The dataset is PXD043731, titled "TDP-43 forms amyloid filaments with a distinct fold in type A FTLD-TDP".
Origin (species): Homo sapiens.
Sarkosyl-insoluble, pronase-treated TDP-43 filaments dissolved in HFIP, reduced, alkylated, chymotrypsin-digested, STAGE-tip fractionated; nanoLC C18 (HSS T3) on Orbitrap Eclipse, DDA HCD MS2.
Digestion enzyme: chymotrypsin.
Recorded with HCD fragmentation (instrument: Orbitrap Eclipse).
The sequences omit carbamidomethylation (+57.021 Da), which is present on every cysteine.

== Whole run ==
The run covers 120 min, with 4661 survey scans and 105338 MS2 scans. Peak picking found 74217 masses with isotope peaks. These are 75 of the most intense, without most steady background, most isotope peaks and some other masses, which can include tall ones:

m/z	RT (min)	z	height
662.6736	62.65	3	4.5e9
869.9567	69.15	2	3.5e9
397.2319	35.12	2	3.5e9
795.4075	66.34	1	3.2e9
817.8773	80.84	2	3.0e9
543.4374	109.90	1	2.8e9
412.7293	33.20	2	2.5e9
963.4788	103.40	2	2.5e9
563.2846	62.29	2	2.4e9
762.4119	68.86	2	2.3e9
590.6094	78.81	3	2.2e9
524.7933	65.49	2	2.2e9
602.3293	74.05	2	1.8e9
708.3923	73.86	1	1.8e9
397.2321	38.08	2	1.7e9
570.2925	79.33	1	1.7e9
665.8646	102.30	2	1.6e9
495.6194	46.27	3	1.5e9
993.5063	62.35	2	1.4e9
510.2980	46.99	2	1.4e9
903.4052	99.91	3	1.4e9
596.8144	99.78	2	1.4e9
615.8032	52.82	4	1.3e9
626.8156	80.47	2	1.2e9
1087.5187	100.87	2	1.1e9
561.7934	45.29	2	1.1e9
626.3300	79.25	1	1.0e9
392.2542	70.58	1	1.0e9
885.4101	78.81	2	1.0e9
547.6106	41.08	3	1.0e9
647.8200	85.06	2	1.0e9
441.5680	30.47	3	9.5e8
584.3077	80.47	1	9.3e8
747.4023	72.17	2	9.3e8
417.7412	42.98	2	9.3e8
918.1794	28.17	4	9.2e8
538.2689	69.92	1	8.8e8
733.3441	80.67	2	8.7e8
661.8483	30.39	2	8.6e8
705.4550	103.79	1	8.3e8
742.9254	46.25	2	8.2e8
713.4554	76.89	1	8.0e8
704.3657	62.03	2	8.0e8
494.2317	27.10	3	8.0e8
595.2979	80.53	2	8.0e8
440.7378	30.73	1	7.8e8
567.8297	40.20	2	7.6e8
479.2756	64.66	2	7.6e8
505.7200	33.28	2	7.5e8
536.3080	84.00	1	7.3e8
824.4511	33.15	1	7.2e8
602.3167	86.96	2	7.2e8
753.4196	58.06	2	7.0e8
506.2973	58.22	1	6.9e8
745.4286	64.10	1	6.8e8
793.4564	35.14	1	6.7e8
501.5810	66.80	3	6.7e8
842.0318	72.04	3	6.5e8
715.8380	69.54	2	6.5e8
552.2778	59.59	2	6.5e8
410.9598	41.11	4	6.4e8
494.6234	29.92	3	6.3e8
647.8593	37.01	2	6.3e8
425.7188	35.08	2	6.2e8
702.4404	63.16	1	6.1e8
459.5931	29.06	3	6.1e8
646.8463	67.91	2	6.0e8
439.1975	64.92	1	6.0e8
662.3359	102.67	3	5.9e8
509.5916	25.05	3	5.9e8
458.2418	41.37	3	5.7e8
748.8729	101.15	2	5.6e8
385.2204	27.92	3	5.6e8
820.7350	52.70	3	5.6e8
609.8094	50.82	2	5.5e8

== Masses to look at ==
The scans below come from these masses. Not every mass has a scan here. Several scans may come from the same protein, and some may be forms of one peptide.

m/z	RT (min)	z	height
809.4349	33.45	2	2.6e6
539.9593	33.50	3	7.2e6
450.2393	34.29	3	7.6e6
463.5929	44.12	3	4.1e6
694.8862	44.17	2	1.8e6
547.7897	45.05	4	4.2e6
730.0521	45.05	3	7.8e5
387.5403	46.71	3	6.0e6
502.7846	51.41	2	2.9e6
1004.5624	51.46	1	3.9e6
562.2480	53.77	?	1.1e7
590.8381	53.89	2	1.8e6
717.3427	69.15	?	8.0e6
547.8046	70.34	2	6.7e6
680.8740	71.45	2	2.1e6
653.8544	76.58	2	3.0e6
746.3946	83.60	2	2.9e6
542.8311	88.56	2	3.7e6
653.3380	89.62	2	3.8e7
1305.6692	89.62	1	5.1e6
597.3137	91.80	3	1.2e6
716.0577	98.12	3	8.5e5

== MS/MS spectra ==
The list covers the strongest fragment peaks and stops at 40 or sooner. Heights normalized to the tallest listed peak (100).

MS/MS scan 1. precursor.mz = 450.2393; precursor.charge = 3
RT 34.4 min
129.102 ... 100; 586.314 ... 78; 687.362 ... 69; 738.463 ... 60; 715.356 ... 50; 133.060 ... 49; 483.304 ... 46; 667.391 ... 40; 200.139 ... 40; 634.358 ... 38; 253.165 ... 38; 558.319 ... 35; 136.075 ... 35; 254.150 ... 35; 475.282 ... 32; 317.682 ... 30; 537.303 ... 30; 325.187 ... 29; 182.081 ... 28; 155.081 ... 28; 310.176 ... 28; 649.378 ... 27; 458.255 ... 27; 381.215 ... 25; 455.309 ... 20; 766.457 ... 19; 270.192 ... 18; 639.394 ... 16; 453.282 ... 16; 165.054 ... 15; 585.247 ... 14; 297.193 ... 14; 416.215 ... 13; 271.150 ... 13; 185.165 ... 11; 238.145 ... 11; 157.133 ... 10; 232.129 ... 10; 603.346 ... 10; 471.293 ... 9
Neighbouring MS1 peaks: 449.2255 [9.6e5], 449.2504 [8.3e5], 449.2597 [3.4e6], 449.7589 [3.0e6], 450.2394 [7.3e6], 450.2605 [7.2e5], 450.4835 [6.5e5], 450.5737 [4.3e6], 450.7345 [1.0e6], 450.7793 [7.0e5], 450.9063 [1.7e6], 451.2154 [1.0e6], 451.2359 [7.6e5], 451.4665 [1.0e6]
Peaks accounted for:
- y1 +Y, 182.081
- y2 +K, 310.176
- y3 +A, 381.215
- y5 +GV, 537.303
- y6 +P, 634.358
- y6++, 317.682
- b2 +IR, 270.192
- b4 +MG, 458.255
- b5 +Q, 586.314
- b6 +E, 715.356
- y4-NH3++, 232.129
- b2-NH3, 253.165
- a5, 558.319
- a6, 687.362
- int. PGV, 254.150
- int. PGVA, 325.187
- int. PGVAK, 453.282
- imm Y, 136.075
Assignment: IRMGQEPGVAKY, confident, 99%
Protein: Claudin-11 (CLDN11, O75508)

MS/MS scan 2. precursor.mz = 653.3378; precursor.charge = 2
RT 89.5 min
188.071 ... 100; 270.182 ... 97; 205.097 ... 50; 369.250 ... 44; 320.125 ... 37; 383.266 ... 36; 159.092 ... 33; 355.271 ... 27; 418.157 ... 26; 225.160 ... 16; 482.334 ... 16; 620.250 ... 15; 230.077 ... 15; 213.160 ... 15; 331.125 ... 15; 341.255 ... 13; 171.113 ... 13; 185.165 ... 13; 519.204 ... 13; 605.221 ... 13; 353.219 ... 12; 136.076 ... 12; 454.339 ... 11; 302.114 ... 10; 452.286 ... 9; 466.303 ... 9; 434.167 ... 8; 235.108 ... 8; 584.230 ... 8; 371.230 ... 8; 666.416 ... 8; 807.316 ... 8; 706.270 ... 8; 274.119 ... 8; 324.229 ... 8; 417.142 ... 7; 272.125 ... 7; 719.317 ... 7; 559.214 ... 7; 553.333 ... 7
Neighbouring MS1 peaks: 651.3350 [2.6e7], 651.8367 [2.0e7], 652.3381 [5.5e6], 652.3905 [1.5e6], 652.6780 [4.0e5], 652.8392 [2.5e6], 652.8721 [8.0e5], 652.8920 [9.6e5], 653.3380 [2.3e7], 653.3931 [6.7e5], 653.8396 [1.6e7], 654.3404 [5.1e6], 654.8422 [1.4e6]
Peaks accounted for:
- y1 +W, 205.097
- y2 +D, 320.125
- y3 +N, 434.167
- b2 +IG, 171.113
- b3 +V, 270.182
- b4 +I, 383.266
- b5 +V, 482.334
- y2-H2O, 302.114
- y3-NH3, 417.142
- y5-NH3, 605.221
- y6-NH3, 706.270
- y7-NH3, 807.316
- b7-H2O, 666.416
- a4, 355.271
- a5, 454.339
- int. VI-CO, 185.165
- int. VI, 213.160
- int. ND, 230.077
- int. TND, 331.125
- int. GVIV, 369.250
- int. STND, 418.157
- imm W, 159.092
Assignment: IGVIVTTSTNDW, confident, 99%
Protein: Claudin-11 (CLDN11, O75508)

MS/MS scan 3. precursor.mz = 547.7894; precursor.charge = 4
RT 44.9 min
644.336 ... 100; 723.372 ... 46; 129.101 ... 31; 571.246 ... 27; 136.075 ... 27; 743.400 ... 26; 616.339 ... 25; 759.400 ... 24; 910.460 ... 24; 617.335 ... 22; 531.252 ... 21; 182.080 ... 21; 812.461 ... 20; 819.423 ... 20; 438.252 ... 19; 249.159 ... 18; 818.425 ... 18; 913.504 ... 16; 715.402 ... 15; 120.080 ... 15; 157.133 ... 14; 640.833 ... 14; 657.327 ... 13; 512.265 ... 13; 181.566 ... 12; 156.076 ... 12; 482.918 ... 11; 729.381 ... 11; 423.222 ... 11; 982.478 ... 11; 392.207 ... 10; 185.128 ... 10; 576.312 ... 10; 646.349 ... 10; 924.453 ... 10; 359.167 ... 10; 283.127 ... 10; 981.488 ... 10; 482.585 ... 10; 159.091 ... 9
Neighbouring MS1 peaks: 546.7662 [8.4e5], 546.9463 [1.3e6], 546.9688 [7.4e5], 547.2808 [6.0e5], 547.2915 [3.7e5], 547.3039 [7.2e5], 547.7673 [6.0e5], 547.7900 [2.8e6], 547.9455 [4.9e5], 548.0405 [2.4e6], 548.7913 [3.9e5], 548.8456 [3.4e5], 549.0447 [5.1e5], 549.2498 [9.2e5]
Peaks accounted for:
- y3 +KEF, 423.222
- y7++, 438.252
- y10++ +SRD, 617.335
- y12++ +PD, 723.372
- y12+++, 482.585
- b5, 531.252
- b6 +L, 644.336
- b7 +V, 743.400
- b12++, 657.327
- a6, 616.339
- int. DSR, 359.167
- int. PDSRD, 571.246
- imm F, 120.080
- y12+++ isotope, 482.918
Assignment: DARTSLVPDSRDPQKVKEF, fairly confident, 90%
Protein: Arf-GAP domain and FG repeat-containing protein 2 (AGFG2, O95081)

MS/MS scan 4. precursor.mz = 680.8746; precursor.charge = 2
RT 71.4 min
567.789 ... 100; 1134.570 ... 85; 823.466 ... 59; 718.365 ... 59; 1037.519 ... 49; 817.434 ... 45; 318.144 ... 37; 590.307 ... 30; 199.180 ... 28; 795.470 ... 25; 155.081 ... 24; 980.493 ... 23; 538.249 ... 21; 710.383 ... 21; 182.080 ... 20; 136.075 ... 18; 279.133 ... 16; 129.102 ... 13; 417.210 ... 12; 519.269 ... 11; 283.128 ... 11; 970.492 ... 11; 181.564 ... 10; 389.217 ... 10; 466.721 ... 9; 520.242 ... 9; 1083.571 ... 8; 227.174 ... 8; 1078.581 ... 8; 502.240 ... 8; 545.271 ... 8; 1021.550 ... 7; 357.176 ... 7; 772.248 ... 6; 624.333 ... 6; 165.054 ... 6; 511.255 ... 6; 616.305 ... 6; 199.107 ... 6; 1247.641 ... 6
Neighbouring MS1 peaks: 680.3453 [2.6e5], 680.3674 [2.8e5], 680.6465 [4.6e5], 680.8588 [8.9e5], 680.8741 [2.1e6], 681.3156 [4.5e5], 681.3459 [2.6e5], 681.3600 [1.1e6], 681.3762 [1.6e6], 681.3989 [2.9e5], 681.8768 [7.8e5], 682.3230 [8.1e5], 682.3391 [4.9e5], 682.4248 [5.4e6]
Peaks accounted for:
- y4, 519.269
- y5 +A, 590.307
- y6 +Q, 718.365
- y7 +V, 817.434
- y8 +Y, 980.493
- y9 +G, 1037.519
- y10 +P, 1134.570
- y10++, 567.789
- y11++ +L, 624.333
- b2 +IL, 227.174
- y4-NH3, 502.240
- a2, 199.180
- int. PG, 155.081
- int. PGY, 318.144
- int. PGYV, 417.210
- int. PGYVQ, 545.271
- int. PGYVQA, 616.305
- imm Y, 136.075
Assignment: ILPGYVQACRAL, confident, 99%
Protein: Claudin-11 (CLDN11, O75508)

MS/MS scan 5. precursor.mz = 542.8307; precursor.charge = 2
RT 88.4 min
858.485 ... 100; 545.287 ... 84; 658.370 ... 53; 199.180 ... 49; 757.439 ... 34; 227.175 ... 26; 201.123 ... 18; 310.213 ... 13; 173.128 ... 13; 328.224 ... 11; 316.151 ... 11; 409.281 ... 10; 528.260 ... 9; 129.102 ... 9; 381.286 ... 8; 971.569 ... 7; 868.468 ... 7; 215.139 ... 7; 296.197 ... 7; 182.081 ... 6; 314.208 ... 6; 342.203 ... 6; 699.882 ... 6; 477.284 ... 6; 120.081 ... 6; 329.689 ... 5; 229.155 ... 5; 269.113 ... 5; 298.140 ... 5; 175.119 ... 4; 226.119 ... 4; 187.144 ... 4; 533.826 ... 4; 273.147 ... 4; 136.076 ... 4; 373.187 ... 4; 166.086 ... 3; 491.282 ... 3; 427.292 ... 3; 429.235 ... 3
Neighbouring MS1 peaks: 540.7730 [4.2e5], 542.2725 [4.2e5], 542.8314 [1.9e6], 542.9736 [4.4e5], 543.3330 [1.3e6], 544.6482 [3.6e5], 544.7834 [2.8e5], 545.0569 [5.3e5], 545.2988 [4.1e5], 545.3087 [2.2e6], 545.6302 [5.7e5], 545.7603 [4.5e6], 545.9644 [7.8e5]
Peaks accounted for:
- y1 +R, 175.119
- y4 +PCI, 545.287
- y4++, 273.147
- y5 +L, 658.370
- y5++, 329.689
- y6 +V, 757.439
- y7 +T, 858.485
- y8 +L, 971.569
- b2 +LL, 227.175
- b3 +T, 328.224
- b4 +V, 427.292
- y4-NH3, 528.260
- y8-H2O++, 477.284
- b3-H2O, 310.213
- b4-H2O, 409.281
- a2, 199.180
- p-H2O++, 533.826
- int. TV-CO, 173.128
- int. LT-CO, 187.144
- int. TV, 201.123
- int. LT, 215.139
- int. LTV-H2O, 296.197
- int. LTV, 314.208
Assignment: LLTVLPCIR, confident, 99%
Protein: Claudin-11 (CLDN11, O75508)

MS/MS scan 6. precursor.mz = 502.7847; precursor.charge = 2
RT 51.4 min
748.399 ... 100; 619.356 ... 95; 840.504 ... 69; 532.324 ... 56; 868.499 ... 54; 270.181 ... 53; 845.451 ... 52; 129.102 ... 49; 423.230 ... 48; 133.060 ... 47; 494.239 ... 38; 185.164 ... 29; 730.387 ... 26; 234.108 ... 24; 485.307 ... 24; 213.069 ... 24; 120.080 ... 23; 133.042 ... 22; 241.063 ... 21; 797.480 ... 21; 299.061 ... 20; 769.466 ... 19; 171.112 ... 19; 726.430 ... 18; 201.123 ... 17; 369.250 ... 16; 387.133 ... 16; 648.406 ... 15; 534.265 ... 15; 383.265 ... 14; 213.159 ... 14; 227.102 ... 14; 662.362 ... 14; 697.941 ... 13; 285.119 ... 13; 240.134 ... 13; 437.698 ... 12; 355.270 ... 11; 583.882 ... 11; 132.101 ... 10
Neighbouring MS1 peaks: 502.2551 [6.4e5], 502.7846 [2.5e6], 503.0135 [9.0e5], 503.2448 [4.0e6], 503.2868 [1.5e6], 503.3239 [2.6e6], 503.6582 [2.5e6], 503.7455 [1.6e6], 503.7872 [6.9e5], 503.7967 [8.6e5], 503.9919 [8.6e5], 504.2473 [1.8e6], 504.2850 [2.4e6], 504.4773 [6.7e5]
Compared with scan 2, this peptide measures about 301.11 Da lighter. Recurring here: scan 2's b2, b3 and b4. Moved by the same mass: scan 2's y3 to 133.060 (y1 here).
Peaks accounted for:
- y1 +N, 133.060
- y2 +T, 234.108
- b2 +IG, 171.112
- b3 +V, 270.181
- b4 +I, 383.265
- a4, 355.270
Assignment: IGVIVTTSTN, fairly confident, 90%
Protein: Claudin-11 (CLDN11, O75508)

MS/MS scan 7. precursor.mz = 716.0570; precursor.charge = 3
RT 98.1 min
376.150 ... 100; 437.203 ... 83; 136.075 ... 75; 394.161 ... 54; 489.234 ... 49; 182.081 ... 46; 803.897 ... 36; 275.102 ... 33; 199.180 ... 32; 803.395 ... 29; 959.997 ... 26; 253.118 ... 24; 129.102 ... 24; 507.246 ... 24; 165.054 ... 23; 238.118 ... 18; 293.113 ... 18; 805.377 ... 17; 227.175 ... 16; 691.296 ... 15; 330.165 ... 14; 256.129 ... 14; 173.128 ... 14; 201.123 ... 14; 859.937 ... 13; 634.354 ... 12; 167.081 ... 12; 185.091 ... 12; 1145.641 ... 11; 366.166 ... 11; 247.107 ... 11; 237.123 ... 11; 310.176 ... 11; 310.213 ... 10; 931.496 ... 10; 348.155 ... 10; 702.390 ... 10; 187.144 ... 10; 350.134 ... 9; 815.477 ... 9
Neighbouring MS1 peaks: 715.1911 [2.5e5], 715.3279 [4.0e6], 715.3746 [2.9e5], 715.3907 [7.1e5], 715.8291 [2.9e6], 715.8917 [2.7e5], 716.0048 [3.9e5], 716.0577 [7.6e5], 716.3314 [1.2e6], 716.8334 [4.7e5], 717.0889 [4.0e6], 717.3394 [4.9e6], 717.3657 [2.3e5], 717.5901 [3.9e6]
Peaks accounted for:
- y1 +Y, 182.081
- y2 +K, 310.176
- y6, 634.354
- y14++, 803.395
- y15++ +L, 859.937
- y17++ +TV, 959.997
- b2 +LL, 227.175
- b3-H2O, 310.213
- a2, 199.180
- imm Y, 136.075
- y14++ isotope, 803.897
Assignment: LLTVLPCIRMGQEPGVAKY via the M+1 peak, fairly confident, 90%
Protein: Claudin-11 (CLDN11, O75508)

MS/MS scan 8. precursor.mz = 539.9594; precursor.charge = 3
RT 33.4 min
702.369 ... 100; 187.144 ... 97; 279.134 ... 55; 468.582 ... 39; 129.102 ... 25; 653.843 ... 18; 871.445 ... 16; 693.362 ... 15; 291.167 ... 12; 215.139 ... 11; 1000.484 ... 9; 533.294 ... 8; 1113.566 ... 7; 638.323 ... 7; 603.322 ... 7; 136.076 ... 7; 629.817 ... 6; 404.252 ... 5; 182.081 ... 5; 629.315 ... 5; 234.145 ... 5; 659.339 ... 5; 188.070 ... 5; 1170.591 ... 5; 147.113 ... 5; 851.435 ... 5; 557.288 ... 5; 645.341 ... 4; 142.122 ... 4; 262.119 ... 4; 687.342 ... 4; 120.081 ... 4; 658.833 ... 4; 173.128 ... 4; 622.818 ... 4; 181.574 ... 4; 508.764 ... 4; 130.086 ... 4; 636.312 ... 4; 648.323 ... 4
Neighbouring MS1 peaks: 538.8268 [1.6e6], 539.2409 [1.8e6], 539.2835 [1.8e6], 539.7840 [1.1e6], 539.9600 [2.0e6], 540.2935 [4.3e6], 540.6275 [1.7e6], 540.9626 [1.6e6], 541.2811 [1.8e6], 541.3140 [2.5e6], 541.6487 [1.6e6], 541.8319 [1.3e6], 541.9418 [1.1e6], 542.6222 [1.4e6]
Peaks accounted for:
- y1 +K, 147.113
- y2 +S, 234.145
- y3 +G, 291.167
- y4 +L, 404.252
- y5 +E, 533.294
- y6 +D, 648.323
- y10++, 603.322
- y11++ +T, 653.843
- y12++ +P, 702.369
- y12+++, 468.582
- b2 +TI, 215.139
- y1-H2O, 129.102
- y1-NH3, 130.086
- y12-H2O++, 693.362
- a2, 187.144
Assignment: TIPTCRKLDELGSK, confident, 99%
Protein: Claudin-11 (CLDN11, O75508)

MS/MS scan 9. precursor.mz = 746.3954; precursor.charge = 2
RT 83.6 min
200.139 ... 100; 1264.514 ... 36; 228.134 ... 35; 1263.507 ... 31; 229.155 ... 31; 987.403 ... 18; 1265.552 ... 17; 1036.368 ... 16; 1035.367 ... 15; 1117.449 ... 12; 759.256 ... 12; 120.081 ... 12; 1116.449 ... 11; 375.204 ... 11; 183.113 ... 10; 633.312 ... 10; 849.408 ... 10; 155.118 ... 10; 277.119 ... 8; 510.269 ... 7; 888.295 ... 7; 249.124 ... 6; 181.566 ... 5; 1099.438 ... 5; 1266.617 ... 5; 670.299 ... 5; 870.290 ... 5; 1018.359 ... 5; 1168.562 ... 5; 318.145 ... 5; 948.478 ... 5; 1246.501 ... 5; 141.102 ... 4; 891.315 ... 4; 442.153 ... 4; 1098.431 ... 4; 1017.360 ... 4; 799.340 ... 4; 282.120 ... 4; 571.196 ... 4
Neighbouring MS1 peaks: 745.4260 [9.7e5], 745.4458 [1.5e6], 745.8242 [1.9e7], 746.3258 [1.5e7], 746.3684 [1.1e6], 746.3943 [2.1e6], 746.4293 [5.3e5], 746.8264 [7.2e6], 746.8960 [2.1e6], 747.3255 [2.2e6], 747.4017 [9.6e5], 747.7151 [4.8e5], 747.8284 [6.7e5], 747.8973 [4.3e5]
Against scan 4, the neutral mass is about 131.04 Da heavier. Shifted by that mass, divided by the ion's charge: that scan's y6 to 849.408 (y7 here), y7 to 948.478 (y8 here), y9 to 1168.562 (y10 here), y10++ to 633.312 (y11++ here).
Peaks accounted for:
- y7, 849.408
- y8 +V, 948.478
- y10 +GY, 1168.562
- y11++ +P, 633.312
Assignment: ILPGYVQACRALM, leaning, 80%; or something unlisted, doubtful, 20%
Protein: Claudin-11 (CLDN11, O75508), if the peptide is right

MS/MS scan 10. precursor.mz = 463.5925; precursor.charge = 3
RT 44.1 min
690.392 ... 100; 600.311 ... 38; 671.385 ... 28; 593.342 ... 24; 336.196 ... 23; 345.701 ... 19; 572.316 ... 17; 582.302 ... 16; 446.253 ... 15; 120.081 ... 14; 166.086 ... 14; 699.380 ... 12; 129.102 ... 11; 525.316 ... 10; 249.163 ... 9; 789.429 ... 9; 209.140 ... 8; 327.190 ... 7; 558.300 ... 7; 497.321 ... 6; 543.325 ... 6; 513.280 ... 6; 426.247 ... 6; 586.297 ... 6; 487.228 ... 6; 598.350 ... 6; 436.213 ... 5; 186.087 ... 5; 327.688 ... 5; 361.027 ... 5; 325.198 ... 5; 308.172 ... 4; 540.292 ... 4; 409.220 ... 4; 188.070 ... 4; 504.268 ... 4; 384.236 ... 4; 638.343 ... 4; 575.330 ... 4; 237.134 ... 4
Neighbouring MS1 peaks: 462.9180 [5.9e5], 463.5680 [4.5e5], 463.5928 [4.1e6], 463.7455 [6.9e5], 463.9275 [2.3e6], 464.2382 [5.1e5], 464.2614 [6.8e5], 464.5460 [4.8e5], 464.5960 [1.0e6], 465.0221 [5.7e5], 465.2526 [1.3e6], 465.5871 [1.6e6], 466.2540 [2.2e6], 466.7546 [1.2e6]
Peaks accounted for:
- y1 +F, 166.086
- y5, 593.342
- y6 +P, 690.392
- y6++, 345.701
- y11++, 638.343
- b3 +LNR, 384.236
- b4 +E, 513.280
- b5 +S, 600.311
- b6 +V, 699.380
- y5-H2O, 575.330
- y10-H2O++, 572.316
- b5-H2O, 582.302
- a6, 671.385
- int. PAR, 325.198
- int. PART, 426.247
- int. NRES, 487.228
- int. PARTV, 525.316
- imm F, 120.081
Assignment: LNRESVPARTVF, confident, 99%
Protein: Gamma-aminobutyric acid receptor subunit alpha-2 (GABRA2, P47869) (or a close relative)

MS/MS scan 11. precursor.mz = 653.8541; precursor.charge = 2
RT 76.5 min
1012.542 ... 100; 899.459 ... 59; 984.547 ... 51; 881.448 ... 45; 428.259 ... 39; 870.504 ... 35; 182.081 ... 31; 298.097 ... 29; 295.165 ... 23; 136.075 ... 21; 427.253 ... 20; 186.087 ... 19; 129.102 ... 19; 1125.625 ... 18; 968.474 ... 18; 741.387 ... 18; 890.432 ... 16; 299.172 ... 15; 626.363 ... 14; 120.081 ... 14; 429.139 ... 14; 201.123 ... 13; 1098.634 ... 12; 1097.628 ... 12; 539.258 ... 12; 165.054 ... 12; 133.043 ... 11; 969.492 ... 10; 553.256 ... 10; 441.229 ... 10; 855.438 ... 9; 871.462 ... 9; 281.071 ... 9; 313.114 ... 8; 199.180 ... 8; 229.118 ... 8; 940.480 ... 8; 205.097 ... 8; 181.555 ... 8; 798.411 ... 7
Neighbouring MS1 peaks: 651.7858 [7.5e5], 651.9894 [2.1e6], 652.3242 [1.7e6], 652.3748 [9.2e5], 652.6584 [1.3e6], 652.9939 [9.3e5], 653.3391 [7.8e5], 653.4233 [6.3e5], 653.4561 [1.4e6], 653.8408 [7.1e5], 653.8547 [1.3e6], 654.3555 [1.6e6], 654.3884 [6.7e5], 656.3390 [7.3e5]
Peaks accounted for:
- y1 +Y, 182.081
- y2 +L, 295.165
- b5, 626.363
- b6 +D, 741.387
- b7 +G, 798.411
- b8 +T, 899.459
- b9 +L, 1012.542
- b10 +L, 1125.625
- b8-H2O, 881.448
- b8-H2O++, 441.229
- a8, 871.462
- a9, 984.547
- a10, 1097.628
- imm Y, 136.075
- a10 isotope, 1098.634
Assignment: LRIQDDGTLLY, confident, 99%
Protein: Gamma-aminobutyric acid receptor subunit alpha-2 (GABRA2, P47869)

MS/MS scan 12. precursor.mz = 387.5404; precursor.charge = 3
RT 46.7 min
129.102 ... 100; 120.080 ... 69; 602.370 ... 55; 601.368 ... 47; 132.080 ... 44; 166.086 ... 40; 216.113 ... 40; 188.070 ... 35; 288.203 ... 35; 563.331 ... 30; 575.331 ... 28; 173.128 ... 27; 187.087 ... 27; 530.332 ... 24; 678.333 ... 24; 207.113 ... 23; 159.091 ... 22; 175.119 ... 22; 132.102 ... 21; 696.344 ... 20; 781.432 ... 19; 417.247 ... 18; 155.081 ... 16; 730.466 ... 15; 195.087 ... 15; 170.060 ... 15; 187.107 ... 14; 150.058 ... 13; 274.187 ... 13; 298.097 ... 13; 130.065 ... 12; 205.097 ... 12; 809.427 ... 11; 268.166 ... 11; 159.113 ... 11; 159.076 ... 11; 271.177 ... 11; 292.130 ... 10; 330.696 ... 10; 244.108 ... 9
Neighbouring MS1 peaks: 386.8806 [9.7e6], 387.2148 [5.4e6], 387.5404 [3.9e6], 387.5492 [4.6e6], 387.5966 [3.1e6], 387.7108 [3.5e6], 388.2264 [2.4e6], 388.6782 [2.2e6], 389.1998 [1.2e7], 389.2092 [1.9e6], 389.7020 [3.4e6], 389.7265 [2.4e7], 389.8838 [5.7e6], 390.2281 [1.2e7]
Peaks accounted for:
- y1 +F, 166.086
- b6, 696.344
- b7 +I, 809.427
- b6-H2O, 678.333
- a7, 781.432
- imm F, 120.080
Assignment: AHRETTIVSF, fairly confident, 85%; or something unlisted, doubtful, 15%
Protein: Claudin-11 (CLDN11, O75508)

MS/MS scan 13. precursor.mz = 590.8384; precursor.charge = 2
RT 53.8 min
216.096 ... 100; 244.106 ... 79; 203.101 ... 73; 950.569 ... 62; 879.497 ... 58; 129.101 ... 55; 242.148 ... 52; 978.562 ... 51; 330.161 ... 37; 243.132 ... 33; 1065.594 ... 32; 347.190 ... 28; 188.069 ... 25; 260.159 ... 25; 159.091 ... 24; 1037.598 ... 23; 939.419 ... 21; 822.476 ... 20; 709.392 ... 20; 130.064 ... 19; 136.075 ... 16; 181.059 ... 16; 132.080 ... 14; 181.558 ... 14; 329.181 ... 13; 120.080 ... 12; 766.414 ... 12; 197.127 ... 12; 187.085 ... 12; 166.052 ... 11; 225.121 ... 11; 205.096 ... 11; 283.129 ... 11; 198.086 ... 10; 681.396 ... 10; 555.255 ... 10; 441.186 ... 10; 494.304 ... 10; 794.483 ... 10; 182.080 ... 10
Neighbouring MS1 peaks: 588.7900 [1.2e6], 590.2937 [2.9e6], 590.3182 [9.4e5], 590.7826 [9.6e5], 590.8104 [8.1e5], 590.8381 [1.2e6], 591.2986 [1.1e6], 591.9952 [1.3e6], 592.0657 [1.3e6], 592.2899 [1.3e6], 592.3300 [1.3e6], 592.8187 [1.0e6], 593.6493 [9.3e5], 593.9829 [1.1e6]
Peaks accounted for:
- y2 +SP, 203.101
- b6, 709.392
- b7 +L, 822.476
- b8 +G, 879.497
- b9 +V, 978.562
- b10 +S, 1065.594
- a6, 681.396
- a7, 794.483
- a9, 950.569
- a10, 1037.598
Assignment: LNREPVLGVSP, confident, 99%
Protein: Gamma-aminobutyric acid receptor subunit alpha-2 (GABRA2, P47869)

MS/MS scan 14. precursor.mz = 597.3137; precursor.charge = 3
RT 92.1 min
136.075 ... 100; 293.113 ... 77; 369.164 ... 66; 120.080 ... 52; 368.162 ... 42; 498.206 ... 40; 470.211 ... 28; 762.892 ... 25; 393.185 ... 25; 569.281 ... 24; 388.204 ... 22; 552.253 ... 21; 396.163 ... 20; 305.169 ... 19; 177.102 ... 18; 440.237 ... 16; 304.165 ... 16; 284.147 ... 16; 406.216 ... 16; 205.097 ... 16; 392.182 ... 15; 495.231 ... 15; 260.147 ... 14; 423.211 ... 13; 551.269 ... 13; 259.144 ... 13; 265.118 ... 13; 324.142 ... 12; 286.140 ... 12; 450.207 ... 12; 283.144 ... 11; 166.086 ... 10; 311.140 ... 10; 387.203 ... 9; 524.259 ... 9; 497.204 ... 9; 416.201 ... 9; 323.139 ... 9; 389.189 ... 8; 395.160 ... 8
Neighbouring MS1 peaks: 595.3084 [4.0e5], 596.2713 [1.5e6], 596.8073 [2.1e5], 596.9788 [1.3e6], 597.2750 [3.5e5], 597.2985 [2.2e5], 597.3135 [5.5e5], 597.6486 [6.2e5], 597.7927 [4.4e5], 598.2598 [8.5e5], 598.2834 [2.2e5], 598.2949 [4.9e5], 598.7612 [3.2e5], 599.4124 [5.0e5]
Peaks accounted for:
- y1 +F, 166.086
- b14++, 762.892
- b3-H2O, 368.162
- imm F, 120.080
Assignment: DNRLRPGLGDSITEVF via the M+1 peak, tentative, 55%; or something unlisted, tentative, 45%
Protein: Gamma-aminobutyric acid receptor subunit alpha-2 (GABRA2, P47869), if the peptide is right

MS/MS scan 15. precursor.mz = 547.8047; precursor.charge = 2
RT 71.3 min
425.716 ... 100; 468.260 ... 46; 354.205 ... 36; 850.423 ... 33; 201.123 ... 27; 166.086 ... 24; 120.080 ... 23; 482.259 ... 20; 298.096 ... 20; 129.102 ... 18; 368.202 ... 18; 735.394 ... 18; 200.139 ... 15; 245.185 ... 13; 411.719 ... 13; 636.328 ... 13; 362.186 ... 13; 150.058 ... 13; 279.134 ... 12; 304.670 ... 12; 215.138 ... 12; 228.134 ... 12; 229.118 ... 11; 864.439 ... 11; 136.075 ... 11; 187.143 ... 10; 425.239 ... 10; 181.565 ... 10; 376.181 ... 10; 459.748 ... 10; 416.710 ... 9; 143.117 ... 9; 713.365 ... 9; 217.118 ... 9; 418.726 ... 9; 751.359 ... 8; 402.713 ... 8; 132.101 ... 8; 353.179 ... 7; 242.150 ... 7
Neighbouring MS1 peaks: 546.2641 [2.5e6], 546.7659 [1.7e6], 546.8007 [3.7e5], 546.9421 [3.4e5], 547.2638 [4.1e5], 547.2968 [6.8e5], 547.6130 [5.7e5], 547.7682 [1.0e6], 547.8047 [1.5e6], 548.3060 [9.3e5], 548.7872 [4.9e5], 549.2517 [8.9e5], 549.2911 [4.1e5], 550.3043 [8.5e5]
Peaks accounted for:
- y1 +L, 132.101
- y2 +I, 245.185
- b2 +HC, 298.096
- b5 +KPL, 636.328
- b6 +V, 735.394
- b6++, 368.202
- b7 +D, 850.423
- b7++, 425.716
- b8++ +I, 482.259
- b7-H2O++, 416.710
- int. PLVD, 425.239
Assignment: HCKPLVDIL, confident, 99%
Protein: Claudin-11 (CLDN11, O75508)

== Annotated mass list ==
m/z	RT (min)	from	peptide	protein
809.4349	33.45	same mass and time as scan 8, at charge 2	TIPTCRKLDELGSK	CLDN11
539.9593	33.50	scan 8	TIPTCRKLDELGSK	CLDN11
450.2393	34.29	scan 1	IRMGQEPGVAKY	CLDN11
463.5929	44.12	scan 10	LNRESVPARTVF	GABRA2 (or a close relative)
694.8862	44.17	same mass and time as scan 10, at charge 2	LNRESVPARTVF	GABRA2 (or a close relative)
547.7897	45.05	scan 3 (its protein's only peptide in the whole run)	DARTSLVPDSRDPQKVKEF	AGFG2 (rests on one peptide)
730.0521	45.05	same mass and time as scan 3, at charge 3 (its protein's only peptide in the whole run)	DARTSLVPDSRDPQKVKEF	AGFG2 (rests on one peptide)
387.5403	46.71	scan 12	AHRETTIVSF	CLDN11
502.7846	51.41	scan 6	IGVIVTTSTN	CLDN11
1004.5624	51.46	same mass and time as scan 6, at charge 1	IGVIVTTSTN	CLDN11
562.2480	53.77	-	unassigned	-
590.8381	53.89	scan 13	LNREPVLGVSP	GABRA2
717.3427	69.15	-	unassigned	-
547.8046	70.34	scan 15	HCKPLVDIL	CLDN11
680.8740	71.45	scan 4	ILPGYVQACRAL	CLDN11
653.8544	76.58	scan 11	LRIQDDGTLLY	GABRA2
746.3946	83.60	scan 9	ILPGYVQACRALM (uncertain)	CLDN11, if the peptide is right
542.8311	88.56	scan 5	LLTVLPCIR	CLDN11
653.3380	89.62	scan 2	IGVIVTTSTNDW	CLDN11
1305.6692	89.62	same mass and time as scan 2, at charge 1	IGVIVTTSTNDW	CLDN11
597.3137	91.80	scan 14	DNRLRPGLGDSITEVF via the M+1 peak (uncertain)	GABRA2, if the peptide is right
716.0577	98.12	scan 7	LLTVLPCIRMGQEPGVAKY via the M+1 peak	CLDN11

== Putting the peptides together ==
- Scans 1, 2, 4, 5, 6, 7, 8, 12 and 15: 9 peptides of Claudin-11 (CLDN11, O75508). These scans cover residues 19-30, 37-50, 64-84, 99-117 and 145-154 of its 207 residues. Scan 9 may belong here too.
- Scans 10, 11 and 13: 3 peptides of Gamma-aminobutyric acid receptor subunit alpha-2 (GABRA2, P47869). These scans cover residues 146-156, 274-285 and 441-451 of its 451 residues. 1 of the peptides could also come from a close relative. Scan 14 may belong here too.